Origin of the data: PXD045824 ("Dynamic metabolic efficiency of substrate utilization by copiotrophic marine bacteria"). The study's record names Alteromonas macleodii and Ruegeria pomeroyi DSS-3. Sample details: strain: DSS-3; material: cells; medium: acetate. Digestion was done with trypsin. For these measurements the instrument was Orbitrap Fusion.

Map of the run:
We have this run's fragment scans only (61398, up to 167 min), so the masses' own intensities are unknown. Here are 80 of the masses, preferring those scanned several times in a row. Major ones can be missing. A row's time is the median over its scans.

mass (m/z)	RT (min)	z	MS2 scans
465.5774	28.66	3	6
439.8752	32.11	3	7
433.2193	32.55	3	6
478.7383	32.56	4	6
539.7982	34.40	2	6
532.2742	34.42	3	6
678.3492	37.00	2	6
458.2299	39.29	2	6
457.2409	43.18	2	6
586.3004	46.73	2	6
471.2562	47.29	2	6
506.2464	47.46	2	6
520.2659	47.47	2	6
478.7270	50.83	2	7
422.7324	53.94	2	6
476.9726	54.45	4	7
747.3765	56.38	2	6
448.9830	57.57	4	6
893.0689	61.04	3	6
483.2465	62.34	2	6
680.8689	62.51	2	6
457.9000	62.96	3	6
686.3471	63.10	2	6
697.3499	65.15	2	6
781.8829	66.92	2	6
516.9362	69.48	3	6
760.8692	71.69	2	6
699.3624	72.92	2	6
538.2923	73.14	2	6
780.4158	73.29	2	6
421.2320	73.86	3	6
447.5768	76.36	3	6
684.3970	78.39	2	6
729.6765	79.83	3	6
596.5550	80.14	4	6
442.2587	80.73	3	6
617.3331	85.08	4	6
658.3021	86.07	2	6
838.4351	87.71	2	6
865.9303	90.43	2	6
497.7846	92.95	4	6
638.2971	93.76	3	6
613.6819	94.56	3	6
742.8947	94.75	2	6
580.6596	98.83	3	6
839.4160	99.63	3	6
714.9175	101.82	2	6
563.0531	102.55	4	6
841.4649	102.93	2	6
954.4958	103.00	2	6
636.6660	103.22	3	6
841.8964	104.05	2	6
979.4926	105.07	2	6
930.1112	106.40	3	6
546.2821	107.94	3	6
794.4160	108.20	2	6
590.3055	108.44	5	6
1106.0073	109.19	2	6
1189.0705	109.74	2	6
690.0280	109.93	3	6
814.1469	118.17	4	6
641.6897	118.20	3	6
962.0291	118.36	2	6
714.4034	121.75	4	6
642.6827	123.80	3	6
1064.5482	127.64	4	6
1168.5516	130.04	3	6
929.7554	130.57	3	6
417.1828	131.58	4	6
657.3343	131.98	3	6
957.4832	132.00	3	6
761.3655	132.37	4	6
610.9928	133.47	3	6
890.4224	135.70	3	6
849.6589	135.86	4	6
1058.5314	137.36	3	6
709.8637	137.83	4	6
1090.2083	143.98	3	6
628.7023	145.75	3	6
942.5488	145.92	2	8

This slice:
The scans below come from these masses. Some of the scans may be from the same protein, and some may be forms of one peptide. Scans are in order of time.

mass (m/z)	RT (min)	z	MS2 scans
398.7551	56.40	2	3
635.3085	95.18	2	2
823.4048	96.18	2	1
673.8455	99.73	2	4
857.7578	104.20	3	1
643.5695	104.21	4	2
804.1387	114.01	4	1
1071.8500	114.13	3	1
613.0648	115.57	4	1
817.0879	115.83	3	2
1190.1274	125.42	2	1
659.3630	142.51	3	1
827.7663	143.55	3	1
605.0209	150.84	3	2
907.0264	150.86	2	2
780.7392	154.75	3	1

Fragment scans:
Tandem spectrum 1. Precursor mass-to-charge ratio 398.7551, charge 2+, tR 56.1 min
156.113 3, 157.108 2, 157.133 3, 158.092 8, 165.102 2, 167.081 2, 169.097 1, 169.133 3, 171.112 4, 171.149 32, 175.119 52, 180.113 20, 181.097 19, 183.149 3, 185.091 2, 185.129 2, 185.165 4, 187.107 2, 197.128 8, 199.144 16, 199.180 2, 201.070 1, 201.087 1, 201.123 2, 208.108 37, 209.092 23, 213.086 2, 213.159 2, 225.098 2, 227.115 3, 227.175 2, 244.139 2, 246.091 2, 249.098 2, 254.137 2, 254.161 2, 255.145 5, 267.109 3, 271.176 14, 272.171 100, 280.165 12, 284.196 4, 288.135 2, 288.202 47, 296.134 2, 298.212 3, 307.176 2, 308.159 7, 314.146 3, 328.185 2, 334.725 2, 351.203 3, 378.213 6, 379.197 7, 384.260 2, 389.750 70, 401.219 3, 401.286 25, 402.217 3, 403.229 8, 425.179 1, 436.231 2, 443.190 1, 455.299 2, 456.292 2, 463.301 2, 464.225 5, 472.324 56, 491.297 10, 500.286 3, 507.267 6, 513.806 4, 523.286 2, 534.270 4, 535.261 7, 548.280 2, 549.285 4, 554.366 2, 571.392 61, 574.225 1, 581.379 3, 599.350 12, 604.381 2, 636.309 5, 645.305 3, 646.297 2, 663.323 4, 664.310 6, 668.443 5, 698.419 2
Explained peaks: y1-H2O = 157.108, int AI-CO = 157.133, y1-NH3 = 158.092, int PV-CO = 169.133, int VA = 171.112, y1 = 175.119, int AI = 185.129, int PV = 197.128, int II-CO = 199.180, b2-H2O = 208.108, b2-NH3 = 209.092, int II = 227.175, y2-NH3 = 271.176, int VAI = 284.196, y2 = 288.202, int AII = 298.212, b3-H2O = 307.176, b3-NH3 = 308.159, y6++ = 334.725, b4-H2O = 378.213, b4-NH3 = 379.197, y3-NH3 = 384.260, precursor-H2O++ = 389.750, y3 = 401.286, y4-NH3 = 455.299, y4 = 472.324, b5-H2O = 491.297, y5-NH3 = 554.366, y5 = 571.392, b6-H2O = 604.381, y6 = 668.443
Candidate: QPVAIIR
ID confidence: near certain, 99%
Not ruled out: n/a
From: Fumarate hydratase class II (fumC, Q5LS64)

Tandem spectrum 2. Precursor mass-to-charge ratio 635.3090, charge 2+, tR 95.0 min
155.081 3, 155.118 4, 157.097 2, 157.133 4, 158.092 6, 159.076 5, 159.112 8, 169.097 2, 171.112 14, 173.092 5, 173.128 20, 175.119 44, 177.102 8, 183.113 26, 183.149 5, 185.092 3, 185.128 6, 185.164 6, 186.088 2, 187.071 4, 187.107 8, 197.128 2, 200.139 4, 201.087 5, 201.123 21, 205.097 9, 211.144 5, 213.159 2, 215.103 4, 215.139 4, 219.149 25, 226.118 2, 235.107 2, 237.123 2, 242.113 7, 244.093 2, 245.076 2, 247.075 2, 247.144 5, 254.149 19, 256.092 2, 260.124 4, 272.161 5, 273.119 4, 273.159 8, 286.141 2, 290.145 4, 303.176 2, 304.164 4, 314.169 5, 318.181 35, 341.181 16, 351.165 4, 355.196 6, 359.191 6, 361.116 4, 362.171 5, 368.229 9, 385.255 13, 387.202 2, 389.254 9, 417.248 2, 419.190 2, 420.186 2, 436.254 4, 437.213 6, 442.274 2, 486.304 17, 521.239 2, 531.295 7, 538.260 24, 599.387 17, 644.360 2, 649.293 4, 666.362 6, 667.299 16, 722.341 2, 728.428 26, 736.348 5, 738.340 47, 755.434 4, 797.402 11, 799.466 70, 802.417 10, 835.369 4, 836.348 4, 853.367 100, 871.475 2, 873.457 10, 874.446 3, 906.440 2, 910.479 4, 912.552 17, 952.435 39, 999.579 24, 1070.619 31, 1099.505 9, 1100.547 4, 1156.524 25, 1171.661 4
Explained peaks: y1-NH3 = 158.092, b2 = 171.112, y1 = 175.119, y2-NH3 = 273.119, int VDA = 286.141, y2 = 290.145, int GFV = 304.164, b3 = 318.181, int FVD = 362.171, a4 = 389.254, b4 = 417.248, int GFVD = 419.190, y3-NH3 = 420.186, y3 = 437.213, y4-NH3 = 521.239, y4 = 538.260, y5-H2O = 649.293, y5 = 667.299, y6 = 738.340, y7-NH3 = 836.348, y7 = 853.367, y8 = 952.435, y9 = 1099.505, y10 = 1156.524
Candidate: LGFVDAETFDR
ID confidence: near certain, 99%
Not ruled out: n/a
From: Fumarate hydratase class II (fumC, Q5LS64)

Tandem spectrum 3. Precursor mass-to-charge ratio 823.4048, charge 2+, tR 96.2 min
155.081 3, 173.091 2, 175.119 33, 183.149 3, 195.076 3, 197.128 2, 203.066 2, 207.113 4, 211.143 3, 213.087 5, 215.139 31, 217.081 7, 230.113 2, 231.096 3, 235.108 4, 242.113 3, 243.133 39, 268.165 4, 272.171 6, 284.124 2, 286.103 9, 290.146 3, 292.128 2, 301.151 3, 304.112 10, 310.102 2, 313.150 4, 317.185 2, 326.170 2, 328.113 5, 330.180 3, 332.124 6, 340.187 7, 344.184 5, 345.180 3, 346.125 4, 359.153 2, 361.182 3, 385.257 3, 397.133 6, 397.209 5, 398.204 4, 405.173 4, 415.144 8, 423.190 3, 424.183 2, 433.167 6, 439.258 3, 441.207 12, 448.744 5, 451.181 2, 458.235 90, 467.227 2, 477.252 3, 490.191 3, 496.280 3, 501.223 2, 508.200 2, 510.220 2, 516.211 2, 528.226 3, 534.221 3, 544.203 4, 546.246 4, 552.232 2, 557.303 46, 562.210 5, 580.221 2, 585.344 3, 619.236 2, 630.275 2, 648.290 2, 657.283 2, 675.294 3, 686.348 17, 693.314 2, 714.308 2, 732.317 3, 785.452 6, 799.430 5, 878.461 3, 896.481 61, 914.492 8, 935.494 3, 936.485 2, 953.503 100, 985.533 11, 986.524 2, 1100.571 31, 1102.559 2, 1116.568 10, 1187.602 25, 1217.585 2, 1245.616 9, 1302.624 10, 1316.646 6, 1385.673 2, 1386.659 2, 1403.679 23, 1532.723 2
Explained peaks: int GP = 155.081, y1 = 175.119, int PL-CO = 183.149, int VP = 197.128, int DS = 203.066, int SF-CO = 207.113, int PL = 211.143, int ET-H2O = 213.087, a2 = 215.139, int TD = 217.081, int ET = 231.096, int SF = 235.108, b2 = 243.133, int GPL = 268.165, int PAD = 284.124, int TDS-H2O = 286.103, y2 = 290.146, int SFG = 292.128, int TDS = 304.112, b3-H2O = 326.170, int ETD-H2O = 328.113, int PLE = 340.187, b3 = 344.184, int ETD = 346.125, y3 = 361.182, int GPLE = 397.209, y4-NH3 = 441.207, y8++ = 448.744, int TDSF = 451.181, y4 = 458.235, y9++ = 477.252, b5-H2O = 528.226, y5 = 557.303, b6-H2O = 675.294, y6 = 686.348, b6 = 693.314, b7-H2O = 732.317, y7 = 799.430, y8 = 896.481, y9-H2O = 935.494, y9-NH3 = 936.485, y9 = 953.503, y10 = 1100.571, y11 = 1187.602, y12 = 1302.624, y13-H2O = 1385.673, y13-NH3 = 1386.659, y13 = 1403.679, y14 = 1532.723
Candidate: IETDSFGPLEVPADR
ID confidence: near certain, 99%
Not ruled out: n/a
From: Fumarate hydratase class II (fumC, Q5LS64)
Probably mixed in: ATSAAEMAEVTAEIPR (2+, m/z 823.90): b2 = 173.091, y2 = 272.171, y3 = 385.257, y7 = 785.452, y8 = 914.492, y9 = 985.533, y10 = 1116.568, y11 = 1245.616, y12 = 1316.646

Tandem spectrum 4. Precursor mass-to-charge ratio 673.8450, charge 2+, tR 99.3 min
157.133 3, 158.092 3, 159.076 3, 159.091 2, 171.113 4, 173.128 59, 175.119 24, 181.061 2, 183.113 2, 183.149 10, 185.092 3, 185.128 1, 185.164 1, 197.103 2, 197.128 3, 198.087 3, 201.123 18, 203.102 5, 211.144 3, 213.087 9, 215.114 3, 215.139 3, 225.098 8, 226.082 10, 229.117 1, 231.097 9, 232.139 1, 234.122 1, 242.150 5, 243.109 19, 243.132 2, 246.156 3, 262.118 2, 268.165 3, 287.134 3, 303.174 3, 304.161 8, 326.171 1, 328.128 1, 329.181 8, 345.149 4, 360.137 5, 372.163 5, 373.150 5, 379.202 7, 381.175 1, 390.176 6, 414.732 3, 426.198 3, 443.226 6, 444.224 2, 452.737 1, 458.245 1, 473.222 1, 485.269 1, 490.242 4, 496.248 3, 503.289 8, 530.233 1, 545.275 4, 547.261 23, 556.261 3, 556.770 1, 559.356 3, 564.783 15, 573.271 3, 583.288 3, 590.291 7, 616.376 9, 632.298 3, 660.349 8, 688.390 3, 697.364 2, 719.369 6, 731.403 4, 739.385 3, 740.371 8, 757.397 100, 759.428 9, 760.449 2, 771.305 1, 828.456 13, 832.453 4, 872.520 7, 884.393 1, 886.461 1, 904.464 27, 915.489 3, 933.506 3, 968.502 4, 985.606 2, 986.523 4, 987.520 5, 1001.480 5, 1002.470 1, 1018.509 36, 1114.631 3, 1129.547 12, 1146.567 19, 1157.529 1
Explained peaks: y1-NH3 = 158.092, imm. W = 159.091, int IG = 171.113, a2 = 173.128, y1 = 175.119, b2-H2O = 183.113, int PI-CO = 183.149, b2 = 201.123, int PI = 211.144, int QN-CO = 215.114, int NF-CO = 234.122, int IQ = 242.150, int QN = 243.109, int NF = 262.118, int PIG = 268.165, y2-NH3 = 287.134, y2 = 304.161, b3 = 329.181, int GWE = 373.150, y6++ = 379.202, int QNF = 390.176, b4-NH3 = 426.198, b4 = 443.226, y7-NH3++ = 444.224, y7++ = 452.737, y3 = 490.242, y4-NH3 = 530.233, y4 = 547.261, y9-H2O++ = 564.783, b5-NH3 = 573.271, int PIGWE = 583.288, b5 = 590.291, y5 = 660.349, y6-H2O = 739.385, y6-NH3 = 740.371, y6 = 757.397, y7-H2O = 886.461, y7 = 904.464, y8-NH3 = 1001.480, y8 = 1018.509, y9-NH3 = 1129.547, y9 = 1146.567
Candidate: SIQNFPIGWER
ID confidence: near certain, 99%
Not ruled out: n/a
From: Fumarate hydratase class II (fumC, Q5LS64)
Probably mixed in: KFVSAADITVGTPDISLAGR (3+, m/z 673.37): y2 = 232.139, y3 = 303.174, y5 = 503.289, y6 = 616.376, b7 = 719.369, y7 = 731.403, y8 = 828.456, b8 = 832.453, b9 = 933.506, y10 = 986.523

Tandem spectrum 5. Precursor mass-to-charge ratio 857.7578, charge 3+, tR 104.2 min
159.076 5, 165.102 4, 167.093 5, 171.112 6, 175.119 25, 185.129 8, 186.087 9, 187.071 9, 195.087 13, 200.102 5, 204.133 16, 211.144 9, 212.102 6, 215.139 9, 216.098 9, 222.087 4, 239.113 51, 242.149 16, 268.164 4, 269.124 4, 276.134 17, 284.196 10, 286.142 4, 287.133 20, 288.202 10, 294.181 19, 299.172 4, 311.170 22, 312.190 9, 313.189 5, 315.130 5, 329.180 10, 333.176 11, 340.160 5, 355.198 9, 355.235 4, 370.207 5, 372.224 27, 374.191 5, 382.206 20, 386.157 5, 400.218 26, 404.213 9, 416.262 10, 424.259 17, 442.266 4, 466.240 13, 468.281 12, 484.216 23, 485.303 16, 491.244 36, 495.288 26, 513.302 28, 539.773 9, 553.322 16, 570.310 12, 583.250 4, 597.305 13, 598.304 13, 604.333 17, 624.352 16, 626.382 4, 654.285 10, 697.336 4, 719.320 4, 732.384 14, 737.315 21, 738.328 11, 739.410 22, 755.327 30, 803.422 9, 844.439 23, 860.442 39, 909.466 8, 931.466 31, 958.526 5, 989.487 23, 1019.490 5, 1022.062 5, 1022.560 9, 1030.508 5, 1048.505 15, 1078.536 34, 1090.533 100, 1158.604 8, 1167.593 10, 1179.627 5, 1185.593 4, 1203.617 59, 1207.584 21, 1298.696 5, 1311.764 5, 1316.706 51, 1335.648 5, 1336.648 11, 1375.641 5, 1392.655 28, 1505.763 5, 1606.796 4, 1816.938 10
Explained peaks: y1 = 175.119, b2 = 239.113, y2 = 288.202, int TPL-H2O = 294.181, int LGQ = 299.172, int TPL = 312.190, int QDA = 315.130, b3 = 340.160, y3 = 416.262, y8++ = 466.240, y9++ = 539.773, y4 = 553.322, b5 = 583.250, y5 = 624.352, b6 = 654.285, b7-H2O = 737.315, b7 = 755.327, y7 = 844.439, y15++ = 860.442, y8 = 931.466, b10-H2O = 1048.505, y9 = 1078.536, y10 = 1207.584, y11 = 1335.648, y12-NH3 = 1375.641, y12 = 1392.655, y13 = 1505.763, y14 = 1606.796, y16 = 1816.938
Candidate: THTQDATPLTLGQEFSGYAHQIR
ID confidence: near certain, 99%
Not ruled out: n/a
From: Fumarate hydratase class II (fumC, Q5LS64)
Probably mixed in: ASAGLLITEGAQISAEGK (2+, m/z 858.46): b2 = 159.076, y2 = 204.133, b4 = 287.133, y3 = 333.176, b5 = 400.218, y4 = 404.213, y5 = 491.244, b6 = 513.302, y6 = 604.333, b7 = 626.382, y7 = 732.384, y8 = 803.422, y10 = 989.487, y11 = 1090.533, y12 = 1203.617, y13 = 1316.706

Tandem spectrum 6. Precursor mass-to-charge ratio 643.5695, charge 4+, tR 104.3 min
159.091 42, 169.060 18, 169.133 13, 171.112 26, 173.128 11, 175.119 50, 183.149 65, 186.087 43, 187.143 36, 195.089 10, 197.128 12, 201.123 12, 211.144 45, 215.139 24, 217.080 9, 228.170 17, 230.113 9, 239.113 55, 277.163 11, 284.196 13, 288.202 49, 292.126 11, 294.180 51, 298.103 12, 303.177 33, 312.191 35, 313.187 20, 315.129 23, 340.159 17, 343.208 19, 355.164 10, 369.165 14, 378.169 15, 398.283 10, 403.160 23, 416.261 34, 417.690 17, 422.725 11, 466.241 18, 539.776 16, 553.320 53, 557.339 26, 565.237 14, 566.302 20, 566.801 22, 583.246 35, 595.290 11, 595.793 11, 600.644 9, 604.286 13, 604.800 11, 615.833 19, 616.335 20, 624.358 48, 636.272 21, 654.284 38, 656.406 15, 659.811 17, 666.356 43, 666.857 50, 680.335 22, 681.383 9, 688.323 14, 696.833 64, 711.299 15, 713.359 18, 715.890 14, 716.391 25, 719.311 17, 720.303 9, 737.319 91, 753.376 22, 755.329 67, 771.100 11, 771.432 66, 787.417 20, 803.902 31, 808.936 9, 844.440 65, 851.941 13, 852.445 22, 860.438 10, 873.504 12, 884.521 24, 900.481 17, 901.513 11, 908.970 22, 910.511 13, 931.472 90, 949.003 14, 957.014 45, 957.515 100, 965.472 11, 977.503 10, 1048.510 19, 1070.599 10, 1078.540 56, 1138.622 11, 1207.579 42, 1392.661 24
Same neutral mass as scan 5, in a different charge state and at about the same time. Shared peaks include that scan's y7, y8, y8++, y9, y9++, y10, y12 and y15++.
Explained peaks: int LG = 171.112, y1 = 175.119, int PL-CO = 183.149, int GQ = 186.087, int LT-CO = 187.143, int LT-H2O = 197.128, int PL = 211.144, int LT = 215.139, int TQ = 230.113, b2 = 239.113, y4++ = 277.163, y2 = 288.202, b5++ = 292.126, int TPL-H2O = 294.180, int TPL = 312.191, int QDA = 315.129, b3 = 340.159, b7-H2O++ = 369.165, b7++ = 378.169, y3 = 416.261, b8-H2O++ = 417.690, y7++ = 422.725, y8++ = 466.241, y9++ = 539.776, y4 = 553.320, b5-H2O = 565.237, b5 = 583.246, y10-H2O++ = 595.290, y10-H2O++ iso1 = 595.793, y5 = 624.358, b6-H2O = 636.272, b6 = 654.284, y11-NH3++ = 659.811, y12-NH3++ = 688.323, y12++ = 696.833, b7-H2O = 737.319, y13++ = 753.376, b7 = 755.329, y6 = 787.417, y14++ = 803.902, y7 = 844.440, y15++ = 860.438, y16++ = 908.970, y8 = 931.472, b9 = 965.472, b10-H2O = 1048.510, y9 = 1078.540, y10 = 1207.579, y12 = 1392.661
Candidate: THTQDATPLTLGQEFSGYAHQIR
ID confidence: near certain, 99%
Not ruled out: n/a
From: Fumarate hydratase class II (fumC, Q5LS64)
Probably mixed in: SEWLDVTLPAR (2+, m/z 643.84): b2 = 217.080, y3 = 343.208, b3 = 403.160, y5 = 557.339, y6 = 656.406, y7 = 771.432, y8 = 884.521, y9 = 1070.599

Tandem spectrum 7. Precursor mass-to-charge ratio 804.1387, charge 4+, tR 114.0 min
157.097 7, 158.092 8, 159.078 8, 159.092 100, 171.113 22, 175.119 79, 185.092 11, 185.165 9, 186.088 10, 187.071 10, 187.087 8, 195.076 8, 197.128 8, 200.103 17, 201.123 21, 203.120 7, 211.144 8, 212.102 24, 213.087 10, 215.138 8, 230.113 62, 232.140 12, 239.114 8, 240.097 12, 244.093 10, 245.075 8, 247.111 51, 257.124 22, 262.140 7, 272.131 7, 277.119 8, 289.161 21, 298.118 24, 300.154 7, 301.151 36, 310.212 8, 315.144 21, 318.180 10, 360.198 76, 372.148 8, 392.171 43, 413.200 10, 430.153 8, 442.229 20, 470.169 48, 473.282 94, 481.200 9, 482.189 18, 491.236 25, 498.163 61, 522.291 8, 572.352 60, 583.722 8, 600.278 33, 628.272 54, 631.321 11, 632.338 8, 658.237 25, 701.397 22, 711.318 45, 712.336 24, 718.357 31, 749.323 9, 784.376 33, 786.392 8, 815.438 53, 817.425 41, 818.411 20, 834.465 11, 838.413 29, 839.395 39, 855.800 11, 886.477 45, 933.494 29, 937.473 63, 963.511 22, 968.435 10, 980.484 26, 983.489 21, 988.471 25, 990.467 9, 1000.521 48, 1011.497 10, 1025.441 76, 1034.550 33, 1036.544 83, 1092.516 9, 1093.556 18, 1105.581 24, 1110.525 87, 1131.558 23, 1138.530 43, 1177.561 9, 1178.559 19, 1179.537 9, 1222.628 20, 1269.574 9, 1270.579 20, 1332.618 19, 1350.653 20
Explained peaks: y1-NH3 = 158.092, imm. W = 159.092, y1 = 175.119, a2 = 201.123, y2-NH3 = 272.131, y2 = 289.161, int PLV = 310.212, y3 = 360.198, y4 = 473.282, b4 = 481.200, y5 = 572.352, a5 = 600.278, b5 = 628.272, y6 = 701.397, y26++++ = 718.357, y7 = 815.438, b7 = 838.413, y8 = 886.477, b8 = 937.473, y9-NH3 = 983.489, y9 = 1000.521, b9 = 1036.544, y10 = 1131.558, b10 = 1222.628, y12 = 1332.618
Candidate: LDDHFPLVVWQTGSGTQSNMNANEVIANR
ID confidence: near certain, 99%
Not ruled out: n/a
From: Fumarate hydratase class II (fumC, Q5LS64)
Probably mixed in: TQAPSIDAVQQMLGEQGYVC(cam)GR (3+, m/z 803.38): b2 = 230.113, y2 = 232.140, b3 = 301.151, y3 = 392.171, y4 = 491.236, y9 = 1025.441, y10 = 1138.530, y11 = 1269.574

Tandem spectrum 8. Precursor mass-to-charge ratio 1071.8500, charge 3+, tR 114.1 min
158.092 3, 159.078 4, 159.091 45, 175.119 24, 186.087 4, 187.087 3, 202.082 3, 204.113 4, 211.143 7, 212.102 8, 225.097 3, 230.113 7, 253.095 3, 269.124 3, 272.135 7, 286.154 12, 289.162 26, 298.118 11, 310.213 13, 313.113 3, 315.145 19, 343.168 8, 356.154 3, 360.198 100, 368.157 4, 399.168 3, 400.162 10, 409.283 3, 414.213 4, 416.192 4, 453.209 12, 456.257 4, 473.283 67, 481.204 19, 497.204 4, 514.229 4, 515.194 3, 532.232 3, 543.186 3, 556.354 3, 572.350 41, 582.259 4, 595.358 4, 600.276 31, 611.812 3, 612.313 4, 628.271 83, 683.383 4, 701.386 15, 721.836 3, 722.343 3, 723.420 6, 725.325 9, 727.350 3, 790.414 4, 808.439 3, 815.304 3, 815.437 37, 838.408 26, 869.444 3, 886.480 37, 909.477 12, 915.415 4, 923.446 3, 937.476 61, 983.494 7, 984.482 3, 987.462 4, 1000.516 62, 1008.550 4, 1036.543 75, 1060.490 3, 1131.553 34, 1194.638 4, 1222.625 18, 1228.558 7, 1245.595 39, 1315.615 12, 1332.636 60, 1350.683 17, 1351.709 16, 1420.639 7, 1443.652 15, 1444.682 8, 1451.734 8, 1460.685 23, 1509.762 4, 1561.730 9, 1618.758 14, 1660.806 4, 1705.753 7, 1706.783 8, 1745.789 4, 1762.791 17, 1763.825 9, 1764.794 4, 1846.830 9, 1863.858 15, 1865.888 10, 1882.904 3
The same neutral mass as scan 7, in a different charge state and at about the same time. Shared peaks include that scan's y4, y5, y6, y7, y8, y9, y10 and y12.
Explained peaks: y1-NH3 = 158.092, int TG = 159.078, imm. W = 159.091, y1 = 175.119, int NA = 186.087, int SN = 202.082, int PL = 211.143, int QT-H2O = 212.102, int QT = 230.113, y2-NH3 = 272.135, int VW = 286.154, y2 = 289.162, int PLV = 310.213, int WQ = 315.145, y3-NH3 = 343.168, y3 = 360.198, int DHF = 400.162, int PLVV = 409.283, int VWQ = 414.213, int WQT = 416.192, a4 = 453.209, y4-NH3 = 456.257, y4 = 473.283, b4 = 481.204, y5 = 572.350, int PLVVW = 595.358, a5 = 600.276, b10++ = 611.812, b10++ iso1 = 612.313, b5 = 628.271, y6-H2O = 683.383, y6 = 701.386, y13-H2O++ = 721.836, y13-H2O++ iso1 = 722.343, int PLVVWQ = 723.420, b6 = 725.325, y7 = 815.437, b7 = 838.408, y8-NH3 = 869.444, y8 = 886.480, a8 = 909.477, b8 = 937.476, y9-NH3 = 983.494, y19-H2O++ = 987.462, y9 = 1000.516, a9 = 1008.550, b9 = 1036.543, y10 = 1131.553, b10 = 1222.625, y11 = 1245.595, y12-NH3 = 1315.615, y12 = 1332.636, b11 = 1350.683, y13-NH3 = 1443.652, b12 = 1451.734, y13 = 1460.685, y14 = 1561.730, y15 = 1618.758, y17-NH3 = 1745.789, y18-NH3 = 1846.830, y18 = 1863.858
Candidate: LDDHFPLVVWQTGSGTQSNMNANEVIANR
ID confidence: near certain, 99%
Not ruled out: n/a
From: Fumarate hydratase class II (fumC, Q5LS64)

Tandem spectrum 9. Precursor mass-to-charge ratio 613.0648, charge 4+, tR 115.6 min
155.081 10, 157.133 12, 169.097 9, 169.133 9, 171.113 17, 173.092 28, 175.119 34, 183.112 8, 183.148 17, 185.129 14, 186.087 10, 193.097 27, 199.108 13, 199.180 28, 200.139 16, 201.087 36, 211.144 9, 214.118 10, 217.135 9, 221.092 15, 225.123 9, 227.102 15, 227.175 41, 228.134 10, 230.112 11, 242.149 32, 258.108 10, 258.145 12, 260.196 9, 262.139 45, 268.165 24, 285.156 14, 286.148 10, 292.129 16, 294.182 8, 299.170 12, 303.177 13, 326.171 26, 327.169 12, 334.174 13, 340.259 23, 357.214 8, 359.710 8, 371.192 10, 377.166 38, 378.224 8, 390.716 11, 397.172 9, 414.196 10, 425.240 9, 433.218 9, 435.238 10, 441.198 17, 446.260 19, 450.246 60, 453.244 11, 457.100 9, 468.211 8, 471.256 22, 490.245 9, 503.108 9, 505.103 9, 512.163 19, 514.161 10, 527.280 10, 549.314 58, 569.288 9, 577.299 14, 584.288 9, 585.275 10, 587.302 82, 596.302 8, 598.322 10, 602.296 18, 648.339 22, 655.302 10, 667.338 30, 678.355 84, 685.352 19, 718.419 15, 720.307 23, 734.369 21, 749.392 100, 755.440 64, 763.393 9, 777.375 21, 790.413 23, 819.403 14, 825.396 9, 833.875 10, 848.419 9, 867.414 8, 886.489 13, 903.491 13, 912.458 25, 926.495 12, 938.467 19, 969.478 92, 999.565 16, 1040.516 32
Explained peaks: b2 = 214.118, y2 = 260.196, y15++ = 763.393, y8 = 819.403
Candidate: VNPTQAEALTQVAAHVMGNDAAIK
ID confidence: toss-up, 60%
Not ruled out: anything else, toss-up, 40%
From: Fumarate hydratase class II (fumC, Q5LS64), if the peptide is right

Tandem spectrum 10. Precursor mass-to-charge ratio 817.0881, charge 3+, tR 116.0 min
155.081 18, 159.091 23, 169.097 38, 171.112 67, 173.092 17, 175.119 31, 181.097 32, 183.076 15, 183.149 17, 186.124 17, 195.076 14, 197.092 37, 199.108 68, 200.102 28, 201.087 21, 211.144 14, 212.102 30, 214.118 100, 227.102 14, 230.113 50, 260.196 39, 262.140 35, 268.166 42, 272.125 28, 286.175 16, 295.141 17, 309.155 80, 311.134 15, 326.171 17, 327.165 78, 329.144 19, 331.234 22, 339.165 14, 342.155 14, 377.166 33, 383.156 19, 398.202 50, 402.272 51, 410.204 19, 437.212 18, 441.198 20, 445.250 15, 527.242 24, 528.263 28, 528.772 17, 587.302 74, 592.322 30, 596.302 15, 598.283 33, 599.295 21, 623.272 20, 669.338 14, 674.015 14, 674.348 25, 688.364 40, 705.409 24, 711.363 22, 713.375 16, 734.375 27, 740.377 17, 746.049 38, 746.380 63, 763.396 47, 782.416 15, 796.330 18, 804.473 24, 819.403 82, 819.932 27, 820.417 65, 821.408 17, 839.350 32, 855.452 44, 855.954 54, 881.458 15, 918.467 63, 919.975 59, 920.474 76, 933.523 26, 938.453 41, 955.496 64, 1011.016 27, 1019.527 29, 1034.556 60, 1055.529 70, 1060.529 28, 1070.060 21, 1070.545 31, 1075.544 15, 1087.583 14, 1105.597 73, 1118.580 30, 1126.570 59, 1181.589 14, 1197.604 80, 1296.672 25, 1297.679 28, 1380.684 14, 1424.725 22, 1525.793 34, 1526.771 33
Explained peaks: a2 = 186.124, b2-NH3 = 197.092, b2 = 214.118, y2 = 260.196, int ALT-H2O = 268.166, int AEA = 272.125, int ALT = 286.175, int PTQ-H2O = 309.155, int QAE-H2O = 311.134, int PTQ = 327.165, int QAE = 329.144, y3 = 331.234, int PTQA = 398.202, y4 = 402.272, y8++ = 410.204, y10++ = 528.263, int PTQAEA = 598.283, y12++ = 599.295, y7 = 688.364, y22+++ = 746.049, y22+++ iso1 = 746.380, y15++ = 763.396, y8 = 819.403, y16++ = 819.932, y17++ = 855.452, y17++ iso1 = 855.954, b17++ = 881.458, y9 = 918.467, y18++ = 919.975, y18++ iso1 = 920.474, y19++ = 955.496, y20-NH3++ = 1011.016, y20++ = 1019.527, y10 = 1055.529, y21++ = 1070.060, y22++ = 1118.580, y11 = 1126.570, y12 = 1197.604, y13 = 1296.672, y13 iso1 = 1297.679, y14 = 1424.725, y15 = 1525.793
Candidate: VNPTQAEALTQVAAHVMGNDAAIK
ID confidence: near certain, 99%
Not ruled out: n/a
From: Fumarate hydratase class II (fumC, Q5LS64)

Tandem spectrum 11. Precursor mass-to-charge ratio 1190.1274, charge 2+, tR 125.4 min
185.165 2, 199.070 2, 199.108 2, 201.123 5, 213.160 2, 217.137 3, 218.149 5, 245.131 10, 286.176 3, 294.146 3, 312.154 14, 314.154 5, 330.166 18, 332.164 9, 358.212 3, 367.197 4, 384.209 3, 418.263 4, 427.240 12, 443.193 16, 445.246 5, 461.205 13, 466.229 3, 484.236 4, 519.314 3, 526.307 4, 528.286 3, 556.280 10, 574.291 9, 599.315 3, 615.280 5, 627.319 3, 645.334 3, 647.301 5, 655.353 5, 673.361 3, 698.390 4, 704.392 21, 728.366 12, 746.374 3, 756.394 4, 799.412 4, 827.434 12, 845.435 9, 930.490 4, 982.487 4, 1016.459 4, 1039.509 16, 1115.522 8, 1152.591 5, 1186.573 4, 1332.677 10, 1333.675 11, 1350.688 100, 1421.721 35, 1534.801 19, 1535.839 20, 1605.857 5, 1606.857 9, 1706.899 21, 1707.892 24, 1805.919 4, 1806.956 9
Explained peaks: int LV-CO = 185.165, b2-H2O = 199.070, int PT = 199.108, y2-NH3 = 201.123, int LV = 213.160, int LM-CO = 217.137, y2 = 218.149, int LM = 245.131, int TAL = 286.176, b3-H2O = 312.154, int SLM-H2O = 314.154, b3 = 330.166, int SLM = 332.164, y4 = 418.263, b4-H2O = 443.193, int SLML = 445.246, b4 = 461.205, y5 = 519.314, b5-H2O = 556.280, b5 = 574.291, y12++ = 627.319, int PTIGYD = 647.301, b6-H2O = 655.353, b6 = 673.361, y7 = 704.392, b7-H2O = 756.394, b8-H2O = 827.434, b8 = 845.435, y9 = 982.487, y10 = 1039.509, y11 = 1152.591, y13-H2O = 1332.677, y13-NH3 = 1333.675, y13 = 1350.688, y14 = 1421.721, y15 = 1534.801, y16 = 1605.857, y16 iso1 = 1606.857, y17 = 1706.899, y17 iso1 = 1707.892
Candidate: ESLMLVTALAPTIGYDNATTVAK
ID confidence: near certain, 99%
Not ruled out: n/a
From: Fumarate hydratase class II (fumC, Q5LS64)

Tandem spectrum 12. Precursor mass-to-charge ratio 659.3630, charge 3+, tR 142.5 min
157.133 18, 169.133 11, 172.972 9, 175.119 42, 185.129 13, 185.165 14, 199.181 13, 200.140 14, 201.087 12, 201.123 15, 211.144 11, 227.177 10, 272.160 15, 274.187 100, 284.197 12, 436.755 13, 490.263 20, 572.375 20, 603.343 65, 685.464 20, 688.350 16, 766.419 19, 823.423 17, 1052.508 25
Explained peaks: int AL-CO = 157.133, y1 = 175.119, int AL = 185.129, int IL-CO = 199.181, int EA = 201.087, int IL = 227.177, b3 = 272.160, y2 = 274.187, int GIL = 284.197, y4 = 490.263, y5 = 603.343, y6 = 766.419, y7 = 823.423, y9 = 1052.508
Candidate: TGILEALLLDNGYLTDVR
ID confidence: very likely, 90%
Not ruled out: n/a
From: Ornithine cyclodeaminase/mu-crystallin family protein (eutC, Q5LUB3)

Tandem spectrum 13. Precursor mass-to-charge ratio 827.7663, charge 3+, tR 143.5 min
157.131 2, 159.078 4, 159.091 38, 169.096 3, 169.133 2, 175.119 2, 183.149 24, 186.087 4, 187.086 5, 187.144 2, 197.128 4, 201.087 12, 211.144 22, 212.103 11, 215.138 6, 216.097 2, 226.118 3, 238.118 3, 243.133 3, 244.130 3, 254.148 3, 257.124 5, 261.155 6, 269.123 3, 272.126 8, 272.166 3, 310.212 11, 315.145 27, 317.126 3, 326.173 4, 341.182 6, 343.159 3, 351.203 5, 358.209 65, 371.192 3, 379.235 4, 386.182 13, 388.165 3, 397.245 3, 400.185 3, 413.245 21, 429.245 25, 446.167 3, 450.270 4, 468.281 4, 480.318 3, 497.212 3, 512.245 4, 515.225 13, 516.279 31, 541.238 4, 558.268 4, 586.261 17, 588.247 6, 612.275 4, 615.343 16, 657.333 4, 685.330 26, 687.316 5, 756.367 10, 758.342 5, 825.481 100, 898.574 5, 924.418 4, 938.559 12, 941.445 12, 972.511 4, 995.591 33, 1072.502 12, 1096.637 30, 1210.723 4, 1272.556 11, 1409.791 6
Explained peaks: int TG = 159.078, imm. W = 159.091, int AP = 169.096, int LP-CO = 183.149, int AN = 186.087, int IT-CO = 187.144, int IT-H2O = 197.128, int AE = 201.087, int LP = 211.144, int PN = 212.103, int IT = 215.138, int EI = 243.133, y2-NH3 = 244.130, int AAN = 257.124, y2 = 261.155, int AEA = 272.126, int PLV = 310.212, b3 = 315.145, int ANM = 317.126, y3-NH3 = 341.182, y3 = 358.209, int AEAV = 371.192, b4 = 386.182, int AANM = 388.165, int PLVS = 397.245, y8++ = 413.245, y4 = 429.245, int NMAE = 446.167, int PLVSA = 468.281, b5-H2O = 497.212, b5 = 515.225, y5 = 516.279, a6 = 558.268, b6 = 586.261, y6 = 615.343, a7 = 657.333, b7 = 685.330, b8 = 756.367, y8 = 825.481, b10-NH3 = 924.418, y9 = 938.559, b10 = 941.445, y10 = 995.591, y11 = 1096.637, b13 = 1272.556, y14 = 1409.791
Candidate: AGWAEAVAANMAEITGLPLVSAPNK
ID confidence: near certain, 99%
Not ruled out: n/a
From: Fumarate hydratase class II (fumC, Q5LS64)

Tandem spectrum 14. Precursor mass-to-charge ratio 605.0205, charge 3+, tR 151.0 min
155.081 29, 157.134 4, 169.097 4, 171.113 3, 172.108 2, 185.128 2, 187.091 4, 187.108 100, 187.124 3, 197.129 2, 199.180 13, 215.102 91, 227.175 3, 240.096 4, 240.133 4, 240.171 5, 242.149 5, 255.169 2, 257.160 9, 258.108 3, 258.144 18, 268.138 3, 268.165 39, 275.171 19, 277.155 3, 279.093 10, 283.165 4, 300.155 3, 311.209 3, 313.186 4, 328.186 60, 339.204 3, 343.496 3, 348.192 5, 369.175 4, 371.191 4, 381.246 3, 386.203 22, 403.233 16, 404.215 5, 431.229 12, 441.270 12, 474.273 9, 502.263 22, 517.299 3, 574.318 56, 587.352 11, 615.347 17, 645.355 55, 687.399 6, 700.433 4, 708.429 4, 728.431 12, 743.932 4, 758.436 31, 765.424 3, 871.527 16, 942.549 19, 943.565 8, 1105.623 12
Explained peaks: int PG = 155.081, int AL-CO = 157.134, int GL = 171.113, int AL = 185.128, a2 = 187.108, int LL-CO = 199.180, b2 = 215.102, int LL = 227.175, int EQ-H2O = 240.096, int LAG = 242.149, y2-H2O = 257.160, int EQ = 258.108, y2-NH3 = 258.144, int LPG = 268.165, y2 = 275.171, int LY = 277.155, int GLE = 300.155, b3 = 328.186, int LYA = 348.192, int LEQ = 371.191, int LLPG = 381.246, y3-H2O = 386.203, y3 = 404.215, int PGLY = 431.229, b4 = 441.270, int PGLYA = 502.263, y4 = 517.299, y5 = 574.318, int PGLYAL = 615.347, y6 = 645.355, b7 = 708.429, y7 = 758.436, y8 = 871.527, y10 = 1105.623
Candidate: DVLLPGLYALLAGLEQK
ID confidence: near certain, 99%
Not ruled out: n/a
From: Fumarate hydratase class II (fumC, Q5LS64)

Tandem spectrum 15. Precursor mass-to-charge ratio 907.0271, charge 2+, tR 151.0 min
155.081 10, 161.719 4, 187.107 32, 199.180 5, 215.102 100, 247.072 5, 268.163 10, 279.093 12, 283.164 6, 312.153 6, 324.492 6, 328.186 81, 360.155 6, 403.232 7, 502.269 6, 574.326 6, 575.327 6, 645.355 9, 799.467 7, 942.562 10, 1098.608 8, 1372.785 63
The same neutral mass as scan 14, at another charge and at about the same time. Recurring here: scan 14's b2, b3, y5 and y6.
Explained peaks: int PG = 155.081, a2 = 187.107, b2 = 215.102, int LPG = 268.163, b3 = 328.186, int PGLYA = 502.269, y5 = 574.326, y6 = 645.355, y9 = 942.562, y13 = 1372.785
Candidate: DVLLPGLYALLAGLEQK
ID confidence: very likely, 90%
Not ruled out: n/a
From: Fumarate hydratase class II (fumC, Q5LS64)

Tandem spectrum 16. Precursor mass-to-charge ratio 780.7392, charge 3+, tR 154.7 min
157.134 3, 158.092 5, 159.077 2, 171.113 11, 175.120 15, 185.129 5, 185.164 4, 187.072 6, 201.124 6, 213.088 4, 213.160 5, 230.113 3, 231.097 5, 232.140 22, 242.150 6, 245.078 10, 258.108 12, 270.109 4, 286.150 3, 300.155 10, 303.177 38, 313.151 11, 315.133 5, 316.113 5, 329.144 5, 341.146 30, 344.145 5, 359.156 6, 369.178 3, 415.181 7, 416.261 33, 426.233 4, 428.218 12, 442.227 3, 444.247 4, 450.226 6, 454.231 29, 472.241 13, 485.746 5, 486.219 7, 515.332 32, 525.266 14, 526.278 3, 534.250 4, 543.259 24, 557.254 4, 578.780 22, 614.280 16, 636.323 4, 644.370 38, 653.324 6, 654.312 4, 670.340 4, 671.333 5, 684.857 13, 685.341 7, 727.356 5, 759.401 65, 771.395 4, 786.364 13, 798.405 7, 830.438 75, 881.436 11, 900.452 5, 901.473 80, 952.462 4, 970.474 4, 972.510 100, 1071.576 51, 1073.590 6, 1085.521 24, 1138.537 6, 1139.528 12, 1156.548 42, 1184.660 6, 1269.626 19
Explained peaks: int AL-CO = 157.134, y1-NH3 = 158.092, int TG = 159.077, int VA = 171.113, y1 = 175.120, int AL = 185.129, int IV-CO = 185.164, int AD = 187.072, b2-H2O = 213.088, int IV = 213.160, int TGA = 230.113, b2 = 231.097, y2 = 232.140, int GAL = 242.150, int DE = 245.078, int ADA = 258.108, b3-H2O = 270.109, y3-NH3 = 286.150, int DLA = 300.155, y3 = 303.177, int AQD = 315.133, int ADE = 316.113, int AAAD = 329.144, b4-H2O = 341.146, int DEV = 344.145, b4 = 359.156, int DLAD = 415.181, y4 = 416.261, a5 = 444.247, b5-H2O = 454.231, b5 = 472.241, y5 = 515.332, b6-H2O = 525.266, y6 = 644.370, b7-H2O = 653.324, b7-NH3 = 654.312, b7 = 671.333, y7 = 759.401, b8 = 786.364, y8 = 830.438, b9-H2O = 881.436, y9 = 901.473, b10-H2O = 952.462, b10 = 970.474, y10 = 972.510, y11 = 1071.576, b11 = 1085.521, b12-H2O = 1138.537, b12-NH3 = 1139.528, b12 = 1156.548, y12 = 1184.660, b13 = 1269.626
Candidate: ETGALAQDLADAIVAAADEVIAGR
ID confidence: near certain, 99%
Not ruled out: n/a
From: Fumarate hydratase class II (fumC, Q5LS64)

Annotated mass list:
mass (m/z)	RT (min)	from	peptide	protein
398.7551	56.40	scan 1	QPVAIIR	fumC
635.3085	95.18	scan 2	LGFVDAETFDR	fumC
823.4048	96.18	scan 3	IETDSFGPLEVPADR	fumC
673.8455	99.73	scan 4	SIQNFPIGWER	fumC
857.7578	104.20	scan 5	THTQDATPLTLGQEFSGYAHQIR	fumC
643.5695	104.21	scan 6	THTQDATPLTLGQEFSGYAHQIR	fumC
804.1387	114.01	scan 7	LDDHFPLVVWQTGSGTQSNMNANEVIANR	fumC
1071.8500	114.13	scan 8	LDDHFPLVVWQTGSGTQSNMNANEVIANR	fumC
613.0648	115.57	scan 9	VNPTQAEALTQVAAHVMGNDAAIK (uncertain)	fumC, if the peptide is right
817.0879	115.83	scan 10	VNPTQAEALTQVAAHVMGNDAAIK	fumC
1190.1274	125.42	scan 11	ESLMLVTALAPTIGYDNATTVAK	fumC
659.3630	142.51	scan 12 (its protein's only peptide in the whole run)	TGILEALLLDNGYLTDVR	eutC (rests on one peptide)
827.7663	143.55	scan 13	AGWAEAVAANMAEITGLPLVSAPNK	fumC
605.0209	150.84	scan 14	DVLLPGLYALLAGLEQK	fumC
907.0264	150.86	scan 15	DVLLPGLYALLAGLEQK	fumC
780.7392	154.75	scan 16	ETGALAQDLADAIVAAADEVIAGR	fumC

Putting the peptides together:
- Scans 1, 2, 3, 4, 5, 6, 7, 8, 10, 11, 13, 14, 15 and 16: 11 peptides of Fumarate hydratase class II (fumC, Q5LS64). These scans cover residues 6-20, 29-46, 61-113, 158-174, 187-209, 240-264, 325-348, 404-426 and 442-452 of its 464 residues. Scan 9 may belong here too.